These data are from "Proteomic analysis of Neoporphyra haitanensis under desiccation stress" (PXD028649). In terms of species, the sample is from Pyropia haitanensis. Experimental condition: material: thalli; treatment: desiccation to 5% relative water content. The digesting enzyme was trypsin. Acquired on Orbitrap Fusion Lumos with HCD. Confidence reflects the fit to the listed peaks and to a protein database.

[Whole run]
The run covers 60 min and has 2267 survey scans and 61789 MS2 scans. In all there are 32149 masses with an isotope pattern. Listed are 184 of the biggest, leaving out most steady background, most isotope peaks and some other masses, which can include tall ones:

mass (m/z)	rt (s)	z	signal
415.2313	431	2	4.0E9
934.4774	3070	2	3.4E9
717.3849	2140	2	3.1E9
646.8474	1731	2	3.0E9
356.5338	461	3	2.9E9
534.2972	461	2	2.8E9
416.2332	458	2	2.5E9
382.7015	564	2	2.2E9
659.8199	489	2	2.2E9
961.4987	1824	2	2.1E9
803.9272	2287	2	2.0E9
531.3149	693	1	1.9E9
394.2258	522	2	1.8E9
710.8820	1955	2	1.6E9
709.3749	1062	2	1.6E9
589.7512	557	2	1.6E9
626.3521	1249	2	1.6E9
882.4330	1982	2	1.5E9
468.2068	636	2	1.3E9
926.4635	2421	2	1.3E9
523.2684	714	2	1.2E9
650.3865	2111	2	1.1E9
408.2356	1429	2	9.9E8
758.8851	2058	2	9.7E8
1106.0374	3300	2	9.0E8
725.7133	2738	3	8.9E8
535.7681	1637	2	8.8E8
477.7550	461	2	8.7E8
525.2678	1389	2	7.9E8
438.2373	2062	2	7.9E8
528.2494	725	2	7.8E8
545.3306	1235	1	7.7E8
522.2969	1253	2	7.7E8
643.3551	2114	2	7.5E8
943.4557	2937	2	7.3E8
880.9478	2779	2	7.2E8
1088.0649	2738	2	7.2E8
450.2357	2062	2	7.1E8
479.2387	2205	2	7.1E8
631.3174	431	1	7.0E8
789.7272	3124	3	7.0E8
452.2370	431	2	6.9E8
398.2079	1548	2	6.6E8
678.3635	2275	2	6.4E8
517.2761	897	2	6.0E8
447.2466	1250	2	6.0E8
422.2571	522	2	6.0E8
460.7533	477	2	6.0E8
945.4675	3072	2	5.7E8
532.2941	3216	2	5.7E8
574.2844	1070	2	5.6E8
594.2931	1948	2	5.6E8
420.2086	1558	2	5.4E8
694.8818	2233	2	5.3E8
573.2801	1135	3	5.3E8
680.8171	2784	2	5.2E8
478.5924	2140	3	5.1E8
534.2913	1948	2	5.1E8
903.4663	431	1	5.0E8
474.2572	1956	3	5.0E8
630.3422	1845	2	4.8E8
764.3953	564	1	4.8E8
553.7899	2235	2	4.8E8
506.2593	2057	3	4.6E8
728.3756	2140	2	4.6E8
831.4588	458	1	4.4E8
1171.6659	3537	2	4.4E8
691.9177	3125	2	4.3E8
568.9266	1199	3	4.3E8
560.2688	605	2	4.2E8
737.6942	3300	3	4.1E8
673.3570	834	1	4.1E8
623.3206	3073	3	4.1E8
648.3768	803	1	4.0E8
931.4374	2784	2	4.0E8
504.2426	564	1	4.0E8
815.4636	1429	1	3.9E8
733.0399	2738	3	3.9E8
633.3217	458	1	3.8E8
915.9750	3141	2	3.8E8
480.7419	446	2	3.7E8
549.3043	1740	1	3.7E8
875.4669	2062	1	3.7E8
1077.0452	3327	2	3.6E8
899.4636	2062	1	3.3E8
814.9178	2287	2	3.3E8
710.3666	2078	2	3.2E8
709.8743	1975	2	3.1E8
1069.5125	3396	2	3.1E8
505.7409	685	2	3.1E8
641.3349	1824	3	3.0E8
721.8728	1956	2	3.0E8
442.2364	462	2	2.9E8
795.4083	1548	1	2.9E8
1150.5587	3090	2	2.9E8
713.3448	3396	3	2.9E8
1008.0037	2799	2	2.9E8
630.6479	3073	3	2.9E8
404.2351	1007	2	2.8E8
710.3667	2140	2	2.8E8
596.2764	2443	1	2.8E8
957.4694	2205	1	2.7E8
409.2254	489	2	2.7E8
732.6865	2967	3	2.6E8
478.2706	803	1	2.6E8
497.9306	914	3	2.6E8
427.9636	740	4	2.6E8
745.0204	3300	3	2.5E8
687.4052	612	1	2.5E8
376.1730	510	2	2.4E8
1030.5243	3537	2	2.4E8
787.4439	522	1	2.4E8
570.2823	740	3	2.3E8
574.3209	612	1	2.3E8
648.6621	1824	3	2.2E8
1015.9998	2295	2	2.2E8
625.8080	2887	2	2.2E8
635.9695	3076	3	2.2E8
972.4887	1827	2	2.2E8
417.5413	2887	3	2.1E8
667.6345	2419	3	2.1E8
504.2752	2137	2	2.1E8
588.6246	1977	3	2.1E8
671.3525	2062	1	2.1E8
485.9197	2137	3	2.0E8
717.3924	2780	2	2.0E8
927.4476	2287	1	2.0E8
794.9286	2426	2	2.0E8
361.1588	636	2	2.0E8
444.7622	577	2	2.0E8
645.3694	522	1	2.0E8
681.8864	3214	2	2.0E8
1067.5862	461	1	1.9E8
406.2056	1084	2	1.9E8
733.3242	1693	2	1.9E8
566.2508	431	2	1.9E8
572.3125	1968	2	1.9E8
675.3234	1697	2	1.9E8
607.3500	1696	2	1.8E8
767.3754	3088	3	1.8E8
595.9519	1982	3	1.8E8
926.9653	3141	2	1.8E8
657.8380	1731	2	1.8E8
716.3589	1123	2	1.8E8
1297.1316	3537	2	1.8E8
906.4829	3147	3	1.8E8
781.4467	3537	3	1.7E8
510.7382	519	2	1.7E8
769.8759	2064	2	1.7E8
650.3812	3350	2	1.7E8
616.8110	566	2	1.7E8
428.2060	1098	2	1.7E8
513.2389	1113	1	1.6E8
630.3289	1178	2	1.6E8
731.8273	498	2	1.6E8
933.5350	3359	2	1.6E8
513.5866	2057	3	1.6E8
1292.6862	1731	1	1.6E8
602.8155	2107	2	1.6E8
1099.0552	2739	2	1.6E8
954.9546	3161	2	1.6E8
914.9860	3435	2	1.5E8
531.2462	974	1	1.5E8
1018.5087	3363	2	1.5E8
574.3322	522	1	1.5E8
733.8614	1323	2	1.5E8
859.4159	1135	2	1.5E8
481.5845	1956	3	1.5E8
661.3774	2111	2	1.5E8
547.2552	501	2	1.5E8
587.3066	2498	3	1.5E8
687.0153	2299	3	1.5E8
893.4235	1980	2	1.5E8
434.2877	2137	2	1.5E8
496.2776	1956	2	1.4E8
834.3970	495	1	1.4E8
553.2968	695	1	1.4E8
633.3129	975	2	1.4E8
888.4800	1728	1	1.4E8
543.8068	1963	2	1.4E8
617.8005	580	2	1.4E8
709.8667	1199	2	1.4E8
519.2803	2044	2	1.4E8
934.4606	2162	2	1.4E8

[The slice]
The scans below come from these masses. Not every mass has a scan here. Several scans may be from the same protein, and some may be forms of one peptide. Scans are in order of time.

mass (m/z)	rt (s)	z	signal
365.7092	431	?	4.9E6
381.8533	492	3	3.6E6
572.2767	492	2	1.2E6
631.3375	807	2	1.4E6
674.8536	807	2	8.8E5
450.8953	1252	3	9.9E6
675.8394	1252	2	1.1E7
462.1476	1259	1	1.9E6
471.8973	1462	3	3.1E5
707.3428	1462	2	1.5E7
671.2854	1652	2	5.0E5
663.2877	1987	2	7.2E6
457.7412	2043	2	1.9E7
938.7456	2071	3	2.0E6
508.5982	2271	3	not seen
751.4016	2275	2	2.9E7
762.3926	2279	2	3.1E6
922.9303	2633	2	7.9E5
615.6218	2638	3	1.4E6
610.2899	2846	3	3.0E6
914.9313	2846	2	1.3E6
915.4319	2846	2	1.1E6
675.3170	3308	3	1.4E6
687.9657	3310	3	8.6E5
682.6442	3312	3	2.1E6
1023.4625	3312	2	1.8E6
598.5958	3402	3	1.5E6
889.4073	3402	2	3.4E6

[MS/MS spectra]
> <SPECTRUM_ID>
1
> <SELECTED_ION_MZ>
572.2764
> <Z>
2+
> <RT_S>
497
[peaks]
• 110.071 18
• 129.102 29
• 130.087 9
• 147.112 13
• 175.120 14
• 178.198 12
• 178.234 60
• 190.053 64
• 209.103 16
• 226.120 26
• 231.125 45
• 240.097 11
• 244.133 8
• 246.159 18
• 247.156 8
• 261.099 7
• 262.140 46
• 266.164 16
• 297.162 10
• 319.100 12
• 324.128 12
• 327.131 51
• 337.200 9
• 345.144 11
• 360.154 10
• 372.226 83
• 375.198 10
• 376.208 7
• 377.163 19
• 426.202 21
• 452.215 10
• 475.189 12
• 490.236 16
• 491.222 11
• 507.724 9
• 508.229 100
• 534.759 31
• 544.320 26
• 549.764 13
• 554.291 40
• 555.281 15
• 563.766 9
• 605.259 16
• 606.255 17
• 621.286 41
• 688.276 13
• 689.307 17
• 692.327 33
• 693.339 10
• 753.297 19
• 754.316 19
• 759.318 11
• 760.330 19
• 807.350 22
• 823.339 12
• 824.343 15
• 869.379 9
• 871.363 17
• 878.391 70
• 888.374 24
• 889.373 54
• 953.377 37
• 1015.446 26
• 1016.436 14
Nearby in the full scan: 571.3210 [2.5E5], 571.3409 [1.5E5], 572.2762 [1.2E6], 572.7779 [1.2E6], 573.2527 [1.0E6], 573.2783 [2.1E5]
Assignment: KHADAPFDDK 99%
From: Sulfate adenylyltransferase (atps, Q60FC6, Pyropia yezoensis)
Assignments: 110.071 (imm(H)), 129.102 (y1-18), 130.087 (y1-17), 147.112 (y1), 244.133 (y2-18), 262.140 (y2), 266.164 (b2), 324.128 (int(HAD)), 337.200 (b3), 360.154 (int(PFD)), 377.163 (y3), 508.229 (y9^2+), 563.766 (prec-17^2+), 621.286 (y5), 692.327 (y6), 807.350 (y7), 878.391 (y8), 1015.446 (y9)

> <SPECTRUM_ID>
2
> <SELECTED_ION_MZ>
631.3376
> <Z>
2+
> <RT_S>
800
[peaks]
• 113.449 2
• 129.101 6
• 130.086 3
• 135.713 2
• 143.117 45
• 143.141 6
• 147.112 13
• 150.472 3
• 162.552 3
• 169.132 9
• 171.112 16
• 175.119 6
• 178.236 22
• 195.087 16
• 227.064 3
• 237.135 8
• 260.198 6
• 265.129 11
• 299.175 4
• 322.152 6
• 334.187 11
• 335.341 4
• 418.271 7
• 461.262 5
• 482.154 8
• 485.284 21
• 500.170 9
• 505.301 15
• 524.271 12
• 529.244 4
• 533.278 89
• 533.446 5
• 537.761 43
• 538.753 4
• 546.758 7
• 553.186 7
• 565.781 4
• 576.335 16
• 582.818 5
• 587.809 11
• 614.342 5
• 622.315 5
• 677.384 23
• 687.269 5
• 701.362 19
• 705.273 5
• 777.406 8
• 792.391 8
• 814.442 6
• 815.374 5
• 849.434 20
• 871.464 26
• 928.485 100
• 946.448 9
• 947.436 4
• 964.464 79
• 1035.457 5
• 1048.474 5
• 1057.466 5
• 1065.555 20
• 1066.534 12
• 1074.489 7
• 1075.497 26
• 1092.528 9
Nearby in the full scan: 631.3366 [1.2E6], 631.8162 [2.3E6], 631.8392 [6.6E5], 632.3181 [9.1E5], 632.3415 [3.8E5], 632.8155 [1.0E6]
Assignment: PVHGGLSEPVNR 99%
From: Sulfate adenylyltransferase (atps, Q60FC6, Pyropia yezoensis)
Assignments: 169.132 (a2), 175.119 (y1), 334.187 (b3), 485.284 (y4), 524.271 (y10-18^2+), 533.278 (y10^2+), 582.818 (y11^2+), 701.362 (y6), 814.442 (y7), 871.464 (y8), 928.485 (y9), 1065.555 (y10)

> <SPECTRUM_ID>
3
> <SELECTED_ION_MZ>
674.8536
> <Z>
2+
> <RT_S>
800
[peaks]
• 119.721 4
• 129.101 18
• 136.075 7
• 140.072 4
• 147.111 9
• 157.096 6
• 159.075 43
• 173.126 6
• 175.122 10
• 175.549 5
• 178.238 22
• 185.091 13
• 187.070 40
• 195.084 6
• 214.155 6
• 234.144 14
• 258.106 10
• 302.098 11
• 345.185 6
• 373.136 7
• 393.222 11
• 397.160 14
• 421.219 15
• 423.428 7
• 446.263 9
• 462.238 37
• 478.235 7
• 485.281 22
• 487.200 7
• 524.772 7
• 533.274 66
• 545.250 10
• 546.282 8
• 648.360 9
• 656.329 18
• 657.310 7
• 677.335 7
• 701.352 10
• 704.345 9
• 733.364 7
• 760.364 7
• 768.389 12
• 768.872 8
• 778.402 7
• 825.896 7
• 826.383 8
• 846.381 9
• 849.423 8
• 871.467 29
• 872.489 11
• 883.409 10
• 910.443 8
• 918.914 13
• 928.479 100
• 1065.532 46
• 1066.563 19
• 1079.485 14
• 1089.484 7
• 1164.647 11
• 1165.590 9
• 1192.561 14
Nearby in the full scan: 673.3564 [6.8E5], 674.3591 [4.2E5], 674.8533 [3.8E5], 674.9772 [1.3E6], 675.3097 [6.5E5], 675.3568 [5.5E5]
Against scan 2, the neutral mass is about 87.03 Da heavier. The two peak together, so the shorter may have broken off the longer in the ion source. Shared peaks include that scan's y1, y4, y6, y8, y9, y10 and y10^2+. Shifted by that mass: that scan's b3 to 421.219 (b4 here).
Assignment: SPVHGGLSEPVNR 99%
From: Sulfate adenylyltransferase (atps, Q60FC6, Pyropia yezoensis)
Assignments: 157.096 (a2), 175.122 (y1), 185.091 (b2), 393.222 (a4), 421.219 (b4), 478.235 (b5), 485.281 (y4), 524.772 (y10-17^2+), 533.274 (y10^2+), 701.352 (y6), 871.467 (y8), 928.479 (y9), 1065.532 (y10)

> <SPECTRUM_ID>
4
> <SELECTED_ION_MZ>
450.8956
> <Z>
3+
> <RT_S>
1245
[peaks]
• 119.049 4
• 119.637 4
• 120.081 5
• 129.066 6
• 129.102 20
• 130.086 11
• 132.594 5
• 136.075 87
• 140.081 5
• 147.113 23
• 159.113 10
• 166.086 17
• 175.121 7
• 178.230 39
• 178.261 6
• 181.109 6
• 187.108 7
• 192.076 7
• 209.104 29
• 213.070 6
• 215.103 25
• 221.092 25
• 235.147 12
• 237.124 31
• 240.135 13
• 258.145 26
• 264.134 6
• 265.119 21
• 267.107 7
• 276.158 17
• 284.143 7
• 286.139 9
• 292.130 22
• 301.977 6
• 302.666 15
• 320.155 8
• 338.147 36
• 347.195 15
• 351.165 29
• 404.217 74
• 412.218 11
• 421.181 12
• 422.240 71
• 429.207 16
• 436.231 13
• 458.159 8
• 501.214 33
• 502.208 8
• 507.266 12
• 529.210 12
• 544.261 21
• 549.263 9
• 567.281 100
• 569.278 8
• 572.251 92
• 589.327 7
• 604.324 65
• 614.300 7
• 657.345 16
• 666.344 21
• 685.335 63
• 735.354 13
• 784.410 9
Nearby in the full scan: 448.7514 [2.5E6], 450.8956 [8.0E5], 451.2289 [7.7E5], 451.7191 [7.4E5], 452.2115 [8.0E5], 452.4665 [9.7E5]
Assignment: AHEYALVYGAEK 99%
From: Sulfate adenylyltransferase (atps, Q60FC6, Pyropia yezoensis)
Assignments: 129.066 (int(GA)), 129.102 (y1-18), 130.086 (y1-17), 136.075 (imm(Y)), 147.113 (y1), 181.109 (a2), 209.104 (b2), 221.092 (int(YG)), 258.145 (y2-18), 276.158 (y2), 284.143 (y5^2+), 292.130 (int(YGA)), 338.147 (b3), 347.195 (y3), 404.217 (y4), 501.214 (b4), 507.266 (y9^2+), 549.263 (y5-18), 567.281 (y5), 572.251 (b5), 657.345 (a6), 666.344 (y6), 685.335 (b6), 784.410 (b7)

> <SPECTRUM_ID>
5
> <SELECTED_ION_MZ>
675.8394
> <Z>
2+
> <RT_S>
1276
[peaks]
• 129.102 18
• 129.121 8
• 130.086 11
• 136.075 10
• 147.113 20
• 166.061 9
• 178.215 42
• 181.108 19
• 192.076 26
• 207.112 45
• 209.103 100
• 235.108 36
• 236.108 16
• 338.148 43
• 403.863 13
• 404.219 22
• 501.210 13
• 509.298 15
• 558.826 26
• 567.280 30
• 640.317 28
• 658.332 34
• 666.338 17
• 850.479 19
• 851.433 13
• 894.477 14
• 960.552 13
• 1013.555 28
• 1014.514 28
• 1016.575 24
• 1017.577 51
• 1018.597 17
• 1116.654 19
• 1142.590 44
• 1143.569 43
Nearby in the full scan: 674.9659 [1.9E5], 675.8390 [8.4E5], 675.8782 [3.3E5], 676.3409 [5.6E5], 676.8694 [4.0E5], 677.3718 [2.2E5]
The same neutral mass as scan 4, in a different charge state. The peaks in common include scan 4's b2, b3, b4, y1, y4, y5 and y6.
Assignment: AHEYALVYGAEK 99%
From: Sulfate adenylyltransferase (atps, Q60FC6, Pyropia yezoensis)
Assignments: 129.102 (y1-18), 130.086 (y1-17), 136.075 (imm(Y)), 147.113 (y1), 181.108 (a2), 207.112 (int(YA-28)), 209.103 (b2), 235.108 (int(YA)), 338.148 (b3), 404.219 (y4), 501.210 (b4), 567.280 (y5), 640.317 (y11^2+), 666.338 (y6), 850.479 (y8), 1142.590 (y10)

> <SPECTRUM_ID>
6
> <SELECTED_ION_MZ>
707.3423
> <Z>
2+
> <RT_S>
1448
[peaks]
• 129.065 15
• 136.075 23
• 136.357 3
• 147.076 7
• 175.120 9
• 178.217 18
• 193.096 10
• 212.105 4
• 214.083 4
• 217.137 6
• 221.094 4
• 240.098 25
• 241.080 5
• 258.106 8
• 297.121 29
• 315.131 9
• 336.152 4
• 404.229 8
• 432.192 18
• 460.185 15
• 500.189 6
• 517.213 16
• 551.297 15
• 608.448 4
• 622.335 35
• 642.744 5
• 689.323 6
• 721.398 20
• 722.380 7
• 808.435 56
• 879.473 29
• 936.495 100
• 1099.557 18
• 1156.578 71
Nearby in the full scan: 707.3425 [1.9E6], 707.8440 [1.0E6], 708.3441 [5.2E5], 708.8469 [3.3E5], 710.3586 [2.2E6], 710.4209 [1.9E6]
Assignment: EQGYGASVAFQTR 99%
From: Sulfate adenylyltransferase (atps, Q60FC6, Pyropia yezoensis)
Assignments: 129.065 (int(GA)), 136.075 (imm(Y)), 175.120 (y1), 221.094 (int(GY)), 240.098 (b2-18), 241.080 (b2-17), 297.121 (b3-18), 315.131 (b3), 404.229 (y3), 460.185 (b4-18), 551.297 (y4), 622.335 (y5), 721.398 (y6), 808.435 (y7), 879.473 (y8), 936.495 (y9), 1099.557 (y10), 1156.578 (y11)

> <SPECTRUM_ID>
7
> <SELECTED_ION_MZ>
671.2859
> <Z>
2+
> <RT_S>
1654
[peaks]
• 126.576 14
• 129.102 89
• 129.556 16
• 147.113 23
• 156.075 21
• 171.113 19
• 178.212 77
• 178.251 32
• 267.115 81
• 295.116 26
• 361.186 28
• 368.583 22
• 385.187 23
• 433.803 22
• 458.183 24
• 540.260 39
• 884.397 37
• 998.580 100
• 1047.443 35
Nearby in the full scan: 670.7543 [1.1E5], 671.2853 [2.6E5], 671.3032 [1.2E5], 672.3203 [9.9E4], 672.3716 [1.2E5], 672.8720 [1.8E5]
Assignment: M[Oxidation]FYGGPSEAVMH 55%
From: Sulfate adenylyltransferase (atps, Q60FC6, Pyropia yezoensis), if the peptide is right
Assignments: 156.075 (y1), 267.115 (a2), 295.116 (b2), 458.183 (b3), 884.397 (y9), 1047.443 (y10)

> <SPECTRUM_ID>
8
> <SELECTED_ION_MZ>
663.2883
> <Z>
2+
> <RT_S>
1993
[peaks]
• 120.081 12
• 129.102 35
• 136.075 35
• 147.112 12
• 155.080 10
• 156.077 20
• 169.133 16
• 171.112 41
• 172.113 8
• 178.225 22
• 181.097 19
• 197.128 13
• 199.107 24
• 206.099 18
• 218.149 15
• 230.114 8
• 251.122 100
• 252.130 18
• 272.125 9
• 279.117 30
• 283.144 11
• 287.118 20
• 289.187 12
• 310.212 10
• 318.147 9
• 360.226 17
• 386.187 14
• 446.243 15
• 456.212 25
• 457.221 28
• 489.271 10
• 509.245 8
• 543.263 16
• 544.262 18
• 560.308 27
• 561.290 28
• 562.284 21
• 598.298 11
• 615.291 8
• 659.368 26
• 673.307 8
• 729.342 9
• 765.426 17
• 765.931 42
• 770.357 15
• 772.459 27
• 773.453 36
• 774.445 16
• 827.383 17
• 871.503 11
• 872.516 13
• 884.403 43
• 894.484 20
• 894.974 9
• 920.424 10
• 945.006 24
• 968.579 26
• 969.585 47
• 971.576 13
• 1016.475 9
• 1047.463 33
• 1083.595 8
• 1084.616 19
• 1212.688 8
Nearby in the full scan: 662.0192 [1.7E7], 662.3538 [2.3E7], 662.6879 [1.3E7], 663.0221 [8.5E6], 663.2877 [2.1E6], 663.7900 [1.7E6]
Assignment: MFYGGPSEAVMH 99%
From: Sulfate adenylyltransferase (atps, Q60FC6, Pyropia yezoensis)
Assignments: 120.081 (imm(F)), 136.075 (imm(Y)), 156.077 (y1), 251.122 (a2), 279.117 (b2), 287.118 (y2), 386.187 (y3), 457.221 (y4), 673.307 (y6), 770.357 (y7), 827.383 (y8), 884.403 (y9), 1047.463 (y10)

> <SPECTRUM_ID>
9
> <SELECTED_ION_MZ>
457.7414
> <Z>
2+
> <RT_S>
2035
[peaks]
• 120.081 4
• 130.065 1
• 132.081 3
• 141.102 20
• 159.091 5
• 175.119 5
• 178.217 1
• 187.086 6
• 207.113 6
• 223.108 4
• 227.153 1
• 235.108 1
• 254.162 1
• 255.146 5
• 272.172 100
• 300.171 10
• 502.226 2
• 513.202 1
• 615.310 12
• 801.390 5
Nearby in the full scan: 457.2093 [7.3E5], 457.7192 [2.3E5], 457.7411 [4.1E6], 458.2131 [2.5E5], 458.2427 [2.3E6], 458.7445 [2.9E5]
Assignment: LWLDDPR 99%
From: Sulfate adenylyltransferase (atps, Q60FC6, Pyropia yezoensis)
Assignments: 159.091 (imm(W)), 175.119 (y1), 254.162 (y2-18), 255.146 (y2-17), 272.172 (y2), 300.171 (b2), 502.226 (y4), 615.310 (y5), 801.390 (y6)

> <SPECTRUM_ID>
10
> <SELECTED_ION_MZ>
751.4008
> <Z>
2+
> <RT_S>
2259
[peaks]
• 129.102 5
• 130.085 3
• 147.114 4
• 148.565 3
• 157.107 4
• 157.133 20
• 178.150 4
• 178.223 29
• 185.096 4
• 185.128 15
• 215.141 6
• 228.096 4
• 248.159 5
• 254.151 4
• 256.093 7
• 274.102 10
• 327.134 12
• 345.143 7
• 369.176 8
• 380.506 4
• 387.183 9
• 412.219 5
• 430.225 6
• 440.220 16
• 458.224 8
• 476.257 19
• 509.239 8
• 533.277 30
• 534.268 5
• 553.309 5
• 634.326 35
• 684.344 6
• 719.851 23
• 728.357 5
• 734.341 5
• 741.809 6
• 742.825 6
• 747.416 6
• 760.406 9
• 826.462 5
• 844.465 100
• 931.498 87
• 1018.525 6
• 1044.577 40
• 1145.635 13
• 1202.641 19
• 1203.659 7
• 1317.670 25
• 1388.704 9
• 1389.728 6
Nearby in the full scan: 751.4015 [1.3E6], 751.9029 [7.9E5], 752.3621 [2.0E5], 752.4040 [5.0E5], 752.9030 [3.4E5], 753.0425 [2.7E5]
Assignment: IADGTLSPLTGPMTK 99%
From: Sulfate adenylyltransferase (atps, Q60FC6, Pyropia yezoensis)
Assignments: 129.102 (y1-18), 130.085 (y1-17), 147.114 (y1), 157.133 (a2), 185.128 (b2), 215.141 (int(TL)), 248.159 (y2), 256.093 (int(DGT-18)), 274.102 (int(DGT)), 345.143 (int(ADGT)), 440.220 (b5-18), 458.224 (b5), 476.257 (y4), 533.277 (y5), 634.326 (y6), 747.416 (y7), 826.462 (y8-18), 844.465 (y8), 931.498 (y9), 1044.577 (y10), 1145.635 (y11), 1202.641 (y12), 1317.670 (y13), 1388.704 (y14)

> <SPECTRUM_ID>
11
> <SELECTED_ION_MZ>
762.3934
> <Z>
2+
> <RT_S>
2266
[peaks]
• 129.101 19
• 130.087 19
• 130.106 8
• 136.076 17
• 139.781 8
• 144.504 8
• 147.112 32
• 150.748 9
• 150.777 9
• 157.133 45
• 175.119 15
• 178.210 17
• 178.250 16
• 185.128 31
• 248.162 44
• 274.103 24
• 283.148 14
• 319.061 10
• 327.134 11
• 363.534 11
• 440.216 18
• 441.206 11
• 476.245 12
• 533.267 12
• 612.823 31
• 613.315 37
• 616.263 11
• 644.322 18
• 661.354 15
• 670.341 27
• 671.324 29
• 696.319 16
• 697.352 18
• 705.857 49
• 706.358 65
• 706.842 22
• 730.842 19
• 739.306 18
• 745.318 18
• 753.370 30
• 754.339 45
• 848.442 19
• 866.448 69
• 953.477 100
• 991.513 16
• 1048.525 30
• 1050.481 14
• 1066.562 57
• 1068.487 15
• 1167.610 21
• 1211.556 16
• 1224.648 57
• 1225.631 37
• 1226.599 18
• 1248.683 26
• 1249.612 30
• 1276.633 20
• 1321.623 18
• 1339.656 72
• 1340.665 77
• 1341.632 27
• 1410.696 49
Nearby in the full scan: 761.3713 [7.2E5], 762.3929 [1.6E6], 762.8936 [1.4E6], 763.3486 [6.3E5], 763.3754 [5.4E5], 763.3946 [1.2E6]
Assignment: unidentified

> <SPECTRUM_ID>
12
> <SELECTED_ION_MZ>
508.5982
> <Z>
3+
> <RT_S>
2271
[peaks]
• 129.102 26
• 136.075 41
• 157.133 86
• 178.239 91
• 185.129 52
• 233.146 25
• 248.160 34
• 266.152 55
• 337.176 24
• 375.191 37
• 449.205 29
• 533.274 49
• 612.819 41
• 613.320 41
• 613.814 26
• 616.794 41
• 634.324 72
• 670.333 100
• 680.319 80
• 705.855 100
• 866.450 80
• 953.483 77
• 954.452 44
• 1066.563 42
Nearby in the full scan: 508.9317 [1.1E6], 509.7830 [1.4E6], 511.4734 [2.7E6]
Assignment: no reliable match

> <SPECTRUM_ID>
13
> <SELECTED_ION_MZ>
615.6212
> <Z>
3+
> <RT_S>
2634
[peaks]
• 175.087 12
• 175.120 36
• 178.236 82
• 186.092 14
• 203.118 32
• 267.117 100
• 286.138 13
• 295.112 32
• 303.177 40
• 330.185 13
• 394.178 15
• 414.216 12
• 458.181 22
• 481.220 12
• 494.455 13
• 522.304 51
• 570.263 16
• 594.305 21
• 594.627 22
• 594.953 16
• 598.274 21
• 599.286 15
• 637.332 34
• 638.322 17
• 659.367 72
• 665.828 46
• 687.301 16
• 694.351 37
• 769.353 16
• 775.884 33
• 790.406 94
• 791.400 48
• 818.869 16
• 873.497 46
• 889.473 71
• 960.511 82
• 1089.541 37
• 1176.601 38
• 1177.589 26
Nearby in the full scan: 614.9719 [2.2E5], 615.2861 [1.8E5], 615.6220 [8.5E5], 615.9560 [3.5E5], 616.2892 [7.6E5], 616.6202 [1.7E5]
Assignment: M[Oxidation]FYGGPSEAVMHAIYR 99%
From: Sulfate adenylyltransferase (atps, Q60FC6, Pyropia yezoensis)
Assignments: 175.120 (y1), 267.117 (a2), 295.112 (b2), 330.185 (y5^2+), 394.178 (b3-64), 458.181 (b3), 522.304 (y4), 637.332 (y11^2+), 659.367 (y5), 665.828 (y12^2+), 694.351 (y13^2+), 775.884 (y14^2+), 790.406 (y6), 889.473 (y7), 960.511 (y8), 1089.541 (y9), 1176.601 (y10)

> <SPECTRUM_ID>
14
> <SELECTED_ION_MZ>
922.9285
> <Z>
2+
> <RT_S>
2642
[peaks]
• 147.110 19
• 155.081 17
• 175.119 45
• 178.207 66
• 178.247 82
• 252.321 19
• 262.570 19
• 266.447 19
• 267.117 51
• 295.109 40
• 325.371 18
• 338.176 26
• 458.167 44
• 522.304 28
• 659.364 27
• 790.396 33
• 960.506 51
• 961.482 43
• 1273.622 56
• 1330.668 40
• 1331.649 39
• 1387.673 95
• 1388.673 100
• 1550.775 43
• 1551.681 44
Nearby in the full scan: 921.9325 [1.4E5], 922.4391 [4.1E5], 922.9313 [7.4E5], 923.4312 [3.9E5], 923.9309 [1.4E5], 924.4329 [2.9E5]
The same neutral mass as scan 13, at another charge and at about the same time. Recurring here: scan 13's b2, y1, y4, y5, y6 and y8.
Assignment: M[Oxidation]FYGGPSEAVMHAIYR 99%
From: Sulfate adenylyltransferase (atps, Q60FC6, Pyropia yezoensis)
Assignments: 155.081 (int(GP)), 175.119 (y1), 267.117 (a2), 295.109 (b2), 338.176 (y2), 458.167 (b3), 522.304 (y4), 659.364 (y5), 790.396 (y6), 960.506 (y8), 1273.622 (y11), 1330.668 (y12), 1387.673 (y13), 1388.673 (y13 M+1)

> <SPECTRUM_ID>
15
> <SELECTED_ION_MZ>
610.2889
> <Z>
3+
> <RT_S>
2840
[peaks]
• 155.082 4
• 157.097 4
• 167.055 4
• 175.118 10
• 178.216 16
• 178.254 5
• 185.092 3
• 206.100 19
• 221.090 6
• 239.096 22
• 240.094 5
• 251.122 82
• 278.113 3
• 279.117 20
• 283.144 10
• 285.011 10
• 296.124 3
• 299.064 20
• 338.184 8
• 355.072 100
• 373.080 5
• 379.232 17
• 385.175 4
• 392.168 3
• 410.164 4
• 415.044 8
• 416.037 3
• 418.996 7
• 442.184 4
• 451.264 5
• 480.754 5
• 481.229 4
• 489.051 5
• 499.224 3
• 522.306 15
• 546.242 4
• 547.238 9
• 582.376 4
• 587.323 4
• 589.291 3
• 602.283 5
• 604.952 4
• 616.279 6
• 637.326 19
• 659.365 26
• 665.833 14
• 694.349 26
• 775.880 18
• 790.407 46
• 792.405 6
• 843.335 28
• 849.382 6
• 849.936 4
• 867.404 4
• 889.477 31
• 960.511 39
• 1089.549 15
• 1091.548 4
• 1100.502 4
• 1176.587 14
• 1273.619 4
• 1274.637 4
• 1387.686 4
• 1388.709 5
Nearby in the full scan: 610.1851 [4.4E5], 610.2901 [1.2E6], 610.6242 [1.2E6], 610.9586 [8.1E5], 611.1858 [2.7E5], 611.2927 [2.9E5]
Against scan 13, the neutral mass is about 16.00 Da lighter. The peaks in common include scan 13's y7, y8, y9, y10, y11^2+, y12^2+, y13^2+ and y14^2+. Shifted by that mass: that scan's b2 to 279.117, b3 to 442.184.
Assignment: MFYGGPSEAVMHAIYR 99%
From: Sulfate adenylyltransferase (atps, Q60FC6, Pyropia yezoensis)
Assignments: 155.082 (int(GP)), 157.097 (int(PS-28)), 175.118 (y1), 185.092 (int(PS)), 251.122 (a2), 278.113 (int(YGG)), 279.117 (b2), 338.184 (y2), 385.175 (int(PSEA)), 442.184 (b3), 451.264 (y3), 480.754 (y8^2+), 522.306 (y4), 637.326 (y11^2+), 659.365 (y5), 665.833 (y12^2+), 694.349 (y13^2+), 775.880 (y14^2+), 790.407 (y6), 889.477 (y7), 960.511 (y8), 1089.549 (y9), 1176.587 (y10), 1273.619 (y11), 1387.686 (y13)

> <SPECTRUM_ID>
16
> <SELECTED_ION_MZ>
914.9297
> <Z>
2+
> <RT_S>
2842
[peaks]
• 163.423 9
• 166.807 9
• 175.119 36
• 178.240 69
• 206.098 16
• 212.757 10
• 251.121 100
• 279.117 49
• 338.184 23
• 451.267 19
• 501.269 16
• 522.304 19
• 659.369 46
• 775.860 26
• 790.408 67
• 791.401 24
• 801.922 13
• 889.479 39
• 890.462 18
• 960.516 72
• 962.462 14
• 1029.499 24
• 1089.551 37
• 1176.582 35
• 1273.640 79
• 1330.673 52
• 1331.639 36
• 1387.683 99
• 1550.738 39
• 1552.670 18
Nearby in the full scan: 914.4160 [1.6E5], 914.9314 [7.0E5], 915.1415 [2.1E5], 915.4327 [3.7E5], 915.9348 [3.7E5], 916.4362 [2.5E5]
Same neutral mass as scan 15, in a different charge state and at about the same time. Recurring here: scan 15's y5, y6, y7, y8, y9, y10, y11 and y13.
Assignment: MFYGGPSEAVMHAIYR 99%
From: Sulfate adenylyltransferase (atps, Q60FC6, Pyropia yezoensis)
Assignments: 175.119 (y1), 251.121 (a2), 279.117 (b2), 338.184 (y2), 451.267 (y3), 522.304 (y4), 659.369 (y5), 790.408 (y6), 889.479 (y7), 960.516 (y8), 1089.551 (y9), 1176.582 (y10), 1273.640 (y11), 1330.673 (y12), 1387.683 (y13), 1550.738 (y14)

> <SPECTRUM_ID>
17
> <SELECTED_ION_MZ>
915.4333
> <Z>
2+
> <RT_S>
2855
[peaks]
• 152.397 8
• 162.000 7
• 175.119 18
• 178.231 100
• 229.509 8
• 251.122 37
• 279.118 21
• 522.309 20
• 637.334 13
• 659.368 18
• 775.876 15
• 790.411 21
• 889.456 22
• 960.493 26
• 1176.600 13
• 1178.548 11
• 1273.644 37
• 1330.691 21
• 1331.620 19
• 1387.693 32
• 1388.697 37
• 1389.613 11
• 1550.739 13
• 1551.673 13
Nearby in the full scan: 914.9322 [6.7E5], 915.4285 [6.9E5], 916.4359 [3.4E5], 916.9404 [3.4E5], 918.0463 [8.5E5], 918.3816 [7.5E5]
Assignment: MFYGGPSEAVMHAIYR isolated at M+1 99%
From: Sulfate adenylyltransferase (atps, Q60FC6, Pyropia yezoensis)
Assignments: 175.119 (y1), 251.122 (a2), 279.118 (b2), 522.309 (y4), 637.334 (y11^2+), 659.368 (y5), 775.876 (y14^2+), 790.411 (y6), 889.456 (y7), 960.493 (y8), 1176.600 (y10), 1273.644 (y11), 1330.691 (y12), 1387.693 (y13), 1388.697 (y13 M+1), 1550.739 (y14)

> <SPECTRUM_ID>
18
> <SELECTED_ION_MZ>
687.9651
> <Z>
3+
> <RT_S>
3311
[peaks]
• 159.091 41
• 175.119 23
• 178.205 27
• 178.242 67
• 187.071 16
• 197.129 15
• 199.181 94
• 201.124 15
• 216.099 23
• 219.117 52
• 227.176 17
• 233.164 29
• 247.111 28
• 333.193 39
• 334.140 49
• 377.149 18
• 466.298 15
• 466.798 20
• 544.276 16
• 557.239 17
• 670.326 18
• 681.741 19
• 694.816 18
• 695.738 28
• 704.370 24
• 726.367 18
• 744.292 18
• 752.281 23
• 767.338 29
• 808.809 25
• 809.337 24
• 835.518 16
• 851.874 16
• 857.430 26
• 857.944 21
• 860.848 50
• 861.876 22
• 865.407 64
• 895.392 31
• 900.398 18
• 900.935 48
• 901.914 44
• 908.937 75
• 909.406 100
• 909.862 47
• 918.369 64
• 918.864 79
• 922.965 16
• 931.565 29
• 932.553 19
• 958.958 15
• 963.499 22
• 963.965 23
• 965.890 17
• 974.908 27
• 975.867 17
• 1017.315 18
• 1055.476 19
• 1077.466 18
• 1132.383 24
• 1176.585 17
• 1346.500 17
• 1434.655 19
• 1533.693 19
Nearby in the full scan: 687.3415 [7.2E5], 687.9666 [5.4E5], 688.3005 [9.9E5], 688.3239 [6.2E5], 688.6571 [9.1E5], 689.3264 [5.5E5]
Assignment: LIDGGFIGEGDMDEELWK, carrying a calcium ion in place of two protons (+37.947 Da) at an undetermined site 40%
From: Sulfate adenylyltransferase (atps, Q60FC6, Pyropia yezoensis), if the peptide is right
Assignments: 159.091 (imm(W)), 199.181 (a2), 227.176 (b2), 333.193 (y2), 377.149 (int(DGGF)), 704.370 (y5), 860.848 (y15^2+), 909.862 (y16-17^2+), 918.369 (y16^2+), 918.864 (y16^2+ M+1), 965.890 (y17-18^2+), 974.908 (y17^2+), 1346.500 (y11)

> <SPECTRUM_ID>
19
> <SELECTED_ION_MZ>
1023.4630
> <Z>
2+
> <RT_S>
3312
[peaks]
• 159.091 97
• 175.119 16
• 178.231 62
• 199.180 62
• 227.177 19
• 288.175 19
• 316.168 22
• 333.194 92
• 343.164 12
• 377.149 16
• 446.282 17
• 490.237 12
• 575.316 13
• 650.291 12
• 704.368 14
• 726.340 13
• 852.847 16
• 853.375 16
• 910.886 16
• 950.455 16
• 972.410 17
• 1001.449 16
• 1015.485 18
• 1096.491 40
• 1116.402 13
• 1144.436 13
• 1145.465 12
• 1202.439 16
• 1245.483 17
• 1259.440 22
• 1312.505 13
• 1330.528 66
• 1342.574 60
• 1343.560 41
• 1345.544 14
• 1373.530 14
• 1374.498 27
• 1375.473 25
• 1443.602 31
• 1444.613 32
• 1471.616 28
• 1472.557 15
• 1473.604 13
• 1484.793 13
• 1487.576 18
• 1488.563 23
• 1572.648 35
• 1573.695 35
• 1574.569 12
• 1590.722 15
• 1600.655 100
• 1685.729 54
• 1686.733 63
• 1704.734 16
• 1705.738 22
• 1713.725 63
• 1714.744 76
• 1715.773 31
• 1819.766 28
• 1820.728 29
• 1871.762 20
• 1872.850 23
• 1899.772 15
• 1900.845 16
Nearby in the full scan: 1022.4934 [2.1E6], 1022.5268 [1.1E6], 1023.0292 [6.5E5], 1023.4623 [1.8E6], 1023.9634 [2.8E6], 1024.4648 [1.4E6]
Assignment: LIDGGFIGEGDMDEELWK with a sodium ion in place of a proton (+21.982 Da); the site is not settled 90%
From: Sulfate adenylyltransferase (atps, Q60FC6, Pyropia yezoensis)
Assignments: 159.091 (imm(W)), 199.180 (a2), 227.177 (b2), 316.168 (y2-17), 333.194 (y2), 343.164 (int(IDGG)), 377.149 (int(DGGF)), 446.282 (y3), 575.316 (y4), 704.368 (y5), 852.847 (y15^2+), 1096.491 (b11), 1312.505 (y11-18), 1330.528 (y11), 1342.574 (b13), 1443.602 (y12), 1444.613 (y12 M+1), 1471.616 (b14), 1572.648 (y13-18), 1600.655 (b15), 1686.733 (y15-18), 1704.734 (y15), 1705.738 (y15 M+1), 1713.725 (b16), 1819.766 (y16), 1899.772 (b17)

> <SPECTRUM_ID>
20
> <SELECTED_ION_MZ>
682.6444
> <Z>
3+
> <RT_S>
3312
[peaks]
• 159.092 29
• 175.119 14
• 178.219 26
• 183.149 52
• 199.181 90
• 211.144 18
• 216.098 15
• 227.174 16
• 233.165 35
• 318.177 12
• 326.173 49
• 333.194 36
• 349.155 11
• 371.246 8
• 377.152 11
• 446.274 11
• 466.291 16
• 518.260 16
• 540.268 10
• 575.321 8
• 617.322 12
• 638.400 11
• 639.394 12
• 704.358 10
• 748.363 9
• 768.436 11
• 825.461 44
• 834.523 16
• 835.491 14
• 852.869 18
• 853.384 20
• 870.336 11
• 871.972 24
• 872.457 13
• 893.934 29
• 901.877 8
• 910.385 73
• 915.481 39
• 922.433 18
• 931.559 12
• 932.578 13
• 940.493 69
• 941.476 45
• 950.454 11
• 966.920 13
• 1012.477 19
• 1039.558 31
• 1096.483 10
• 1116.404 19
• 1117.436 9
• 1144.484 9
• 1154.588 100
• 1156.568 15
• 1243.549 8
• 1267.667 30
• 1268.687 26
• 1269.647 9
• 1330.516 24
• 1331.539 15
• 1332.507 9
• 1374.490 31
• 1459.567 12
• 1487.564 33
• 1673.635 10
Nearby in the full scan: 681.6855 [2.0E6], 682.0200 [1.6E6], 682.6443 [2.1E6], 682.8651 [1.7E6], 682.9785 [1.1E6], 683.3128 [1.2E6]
The same neutral mass as scan 19, at another charge and at about the same time. Shared peaks include scan 19's b2, b11, y2, y3, y4, y5 and y11.
Assignment: LIDGGFIGEGDMDEELWK with a sodium ion in place of a proton (+21.982 Da); the site is not settled 90%
From: Sulfate adenylyltransferase (atps, Q60FC6, Pyropia yezoensis)
Assignments: 159.092 (imm(W)), 199.181 (a2), 227.174 (b2), 333.194 (y2), 446.274 (y3), 575.321 (y4), 704.358 (y5), 852.869 (y15^2+), 901.877 (y16-17^2+), 910.385 (y16^2+), 966.920 (y17^2+), 1096.483 (b11), 1330.516 (y11)

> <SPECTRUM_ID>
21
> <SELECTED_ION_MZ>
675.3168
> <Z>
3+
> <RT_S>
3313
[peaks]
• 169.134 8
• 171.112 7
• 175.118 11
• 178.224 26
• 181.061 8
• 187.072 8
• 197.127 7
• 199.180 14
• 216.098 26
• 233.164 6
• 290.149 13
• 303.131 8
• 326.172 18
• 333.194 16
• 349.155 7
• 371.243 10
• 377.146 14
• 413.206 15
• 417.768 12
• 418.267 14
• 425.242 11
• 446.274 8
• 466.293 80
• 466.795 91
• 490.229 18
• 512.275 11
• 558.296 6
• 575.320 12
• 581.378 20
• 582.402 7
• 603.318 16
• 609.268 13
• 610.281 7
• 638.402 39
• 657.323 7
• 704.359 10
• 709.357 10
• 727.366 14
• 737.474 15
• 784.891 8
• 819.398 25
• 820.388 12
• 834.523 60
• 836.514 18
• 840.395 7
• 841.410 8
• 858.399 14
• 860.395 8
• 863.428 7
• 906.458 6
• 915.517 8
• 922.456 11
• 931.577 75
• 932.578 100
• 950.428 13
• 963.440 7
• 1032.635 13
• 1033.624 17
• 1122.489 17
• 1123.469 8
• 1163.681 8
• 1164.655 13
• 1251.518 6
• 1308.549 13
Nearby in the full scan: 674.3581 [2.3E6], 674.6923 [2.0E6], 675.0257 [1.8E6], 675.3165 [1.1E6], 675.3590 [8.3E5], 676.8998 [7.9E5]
Against scan 20, this peptide measures about 21.98 Da lighter. Shared peaks include scan 20's y2, y3, y4 and y5. Shifted by that mass: scan 20's y11 to 1308.549.
Assignment: LIDGGFIGEGDMDEELWK 90%
From: Sulfate adenylyltransferase (atps, Q60FC6, Pyropia yezoensis)
Assignments: 199.180 (a2), 333.194 (y2), 446.274 (y3), 558.296 (y4-17), 575.320 (y4), 603.318 (b6), 704.359 (y5), 819.398 (y6), 950.428 (y7), 1122.489 (y9), 1251.518 (y10), 1308.549 (y11)
Further peaks fit a co-eluting peptide: SQSPIDVMMTPPVGPLPVR [z=3] - 175.118 (y1), 216.098 (b2), 303.131 (b3), 371.243 (y3), 581.378 (y5), 638.402 (y6), 727.366 (b7), 737.474 (y7), 834.523 (y8), 931.577 (y9)

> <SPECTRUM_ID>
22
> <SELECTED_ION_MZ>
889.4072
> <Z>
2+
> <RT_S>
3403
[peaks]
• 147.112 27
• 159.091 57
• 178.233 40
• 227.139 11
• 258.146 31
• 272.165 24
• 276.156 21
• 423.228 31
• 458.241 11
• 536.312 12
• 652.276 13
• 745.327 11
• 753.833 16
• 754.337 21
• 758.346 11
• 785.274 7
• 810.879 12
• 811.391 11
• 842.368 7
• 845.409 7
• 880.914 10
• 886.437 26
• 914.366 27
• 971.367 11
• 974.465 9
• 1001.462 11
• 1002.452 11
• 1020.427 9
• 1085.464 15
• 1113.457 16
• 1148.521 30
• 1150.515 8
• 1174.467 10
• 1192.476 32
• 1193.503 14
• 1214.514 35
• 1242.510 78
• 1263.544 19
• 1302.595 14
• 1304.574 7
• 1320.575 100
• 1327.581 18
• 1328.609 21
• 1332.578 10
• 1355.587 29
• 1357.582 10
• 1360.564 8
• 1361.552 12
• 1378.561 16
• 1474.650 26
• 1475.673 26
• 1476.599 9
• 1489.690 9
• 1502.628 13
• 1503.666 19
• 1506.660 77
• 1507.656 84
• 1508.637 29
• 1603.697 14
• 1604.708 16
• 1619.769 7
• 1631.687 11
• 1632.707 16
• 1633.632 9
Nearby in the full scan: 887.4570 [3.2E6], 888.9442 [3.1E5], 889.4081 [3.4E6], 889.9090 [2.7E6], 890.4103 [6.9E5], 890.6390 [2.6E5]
Assignment: SAIWGDFDAQEIFEK plus a sodium ion in place of a proton (+21.982 Da), site not determined 90%
From: Sulfate adenylyltransferase (atps, Q60FC6, Pyropia yezoensis)
Assignments: 147.112 (y1), 159.091 (imm(W)), 258.146 (y2-18), 272.165 (b3), 276.156 (y2), 423.228 (y3), 458.241 (b4), 536.312 (y4), 652.276 (y11-17^2+), 745.327 (y12-17^2+), 753.833 (y12^2+), 754.337 (y12^2+ M+1), 914.366 (b8), 1001.462 (y8), 1085.464 (a10), 1113.457 (b10), 1148.521 (y9), 1214.514 (a11), 1242.510 (b11), 1263.544 (y10), 1320.575 (y11), 1355.587 (b12), 1502.628 (b13), 1506.660 (y12), 1507.656 (y12 M+1), 1603.697 (a14), 1604.708 (a14 M+1), 1631.687 (b14)

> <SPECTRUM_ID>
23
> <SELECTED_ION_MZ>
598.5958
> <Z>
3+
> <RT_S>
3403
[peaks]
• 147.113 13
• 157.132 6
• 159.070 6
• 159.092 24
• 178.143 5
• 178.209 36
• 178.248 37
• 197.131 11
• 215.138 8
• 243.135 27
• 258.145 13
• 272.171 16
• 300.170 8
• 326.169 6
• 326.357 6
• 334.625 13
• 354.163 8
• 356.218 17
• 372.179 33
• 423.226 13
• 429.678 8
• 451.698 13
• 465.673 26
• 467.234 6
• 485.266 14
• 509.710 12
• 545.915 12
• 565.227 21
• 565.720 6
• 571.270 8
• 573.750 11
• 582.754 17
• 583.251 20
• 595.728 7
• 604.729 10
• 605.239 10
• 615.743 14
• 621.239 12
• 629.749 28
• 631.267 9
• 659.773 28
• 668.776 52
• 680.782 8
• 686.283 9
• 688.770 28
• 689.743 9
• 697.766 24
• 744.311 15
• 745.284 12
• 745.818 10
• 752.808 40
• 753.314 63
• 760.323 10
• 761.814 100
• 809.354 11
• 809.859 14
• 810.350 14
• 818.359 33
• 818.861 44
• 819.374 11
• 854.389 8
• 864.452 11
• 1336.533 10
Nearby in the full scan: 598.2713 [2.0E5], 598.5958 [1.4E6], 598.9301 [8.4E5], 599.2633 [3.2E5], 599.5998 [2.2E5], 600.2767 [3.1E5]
Against scan 22, the neutral mass is about 15.97 Da heavier. Shared peaks include that scan's y1 and y3. Moved by the same mass, divided by the ion's charge: scan 22's y11 to 1336.533, y12^2+ to 761.814.
Assignment: SAIWGDFDAQEIFEK with a calcium ion in place of two protons (+37.947 Da) (unlocalised) 90%
From: Sulfate adenylyltransferase (atps, Q60FC6, Pyropia yezoensis)
Assignments: 147.113 (y1), 159.092 (imm(W)), 258.145 (y2-18), 423.226 (y3), 573.750 (y9-18^2+), 582.754 (y9^2+), 583.251 (y9^2+ M+1), 631.267 (y10-18^2+), 659.773 (y11-18^2+), 668.776 (y11^2+), 752.808 (y12-18^2+), 753.314 (y12-18^2+ M+1), 761.814 (y12^2+), 809.354 (y13-18^2+), 809.859 (y13-18^2+ M+1), 818.359 (y13^2+), 818.861 (y13^2+ M+1), 864.452 (y7), 1336.533 (y11)

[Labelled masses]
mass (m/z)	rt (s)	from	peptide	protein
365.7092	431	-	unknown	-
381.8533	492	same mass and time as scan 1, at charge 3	KHADAPFDDK	atps
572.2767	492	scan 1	KHADAPFDDK	atps
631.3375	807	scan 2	PVHGGLSEPVNR	atps
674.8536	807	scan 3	SPVHGGLSEPVNR	atps
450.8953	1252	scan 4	AHEYALVYGAEK	atps
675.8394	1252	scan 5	AHEYALVYGAEK	atps
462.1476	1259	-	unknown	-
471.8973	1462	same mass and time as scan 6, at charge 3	EQGYGASVAFQTR	atps
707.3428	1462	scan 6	EQGYGASVAFQTR	atps
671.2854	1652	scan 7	M[Oxidation]FYGGPSEAVMH (uncertain)	atps, if the peptide is right
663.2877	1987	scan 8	MFYGGPSEAVMH	atps
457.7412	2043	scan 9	LWLDDPR	atps
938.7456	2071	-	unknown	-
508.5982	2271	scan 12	unknown	-
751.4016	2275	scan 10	IADGTLSPLTGPMTK	atps
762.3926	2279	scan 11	unknown	-
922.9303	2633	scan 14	M[Oxidation]FYGGPSEAVMHAIYR	atps
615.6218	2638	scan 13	M[Oxidation]FYGGPSEAVMHAIYR	atps
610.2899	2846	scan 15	MFYGGPSEAVMHAIYR	atps
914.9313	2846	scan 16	MFYGGPSEAVMHAIYR	atps
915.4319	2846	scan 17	MFYGGPSEAVMHAIYR isolated at M+1	atps
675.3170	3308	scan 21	LIDGGFIGEGDMDEELWK	atps
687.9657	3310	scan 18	LIDGGFIGEGDMDEELWK, carrying a calcium ion in place of two protons (+37.947 Da) at an undetermined site (only a guess)	atps, if the peptide is right
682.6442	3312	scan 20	LIDGGFIGEGDMDEELWK, carrying a sodium ion in place of a proton (+21.982 Da) at an undetermined site	atps
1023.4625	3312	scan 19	LIDGGFIGEGDMDEELWK + a sodium ion in place of a proton (+21.982 Da) (site open)	atps
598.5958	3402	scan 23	SAIWGDFDAQEIFEK, carrying a calcium ion in place of two protons (+37.947 Da) at an undetermined site	atps
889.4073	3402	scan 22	SAIWGDFDAQEIFEK with a sodium ion in place of a proton (+21.982 Da) (unlocalised)	atps

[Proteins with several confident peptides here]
- Scans 1, 2, 3, 4, 5, 6, 8, 9, 10, 13, 14, 15, 16, 17, 19, 20, 21, 22 and 23: 11 peptides of Sulfate adenylyltransferase (atps, Q60FC6, Pyropia yezoensis). These scans cover residues 5-17, 44-58, 144-150, 185-197, 203-214, 253-270, 289-304 and 317-341 of its 420 residues. Scans 7 and 18 may belong here too.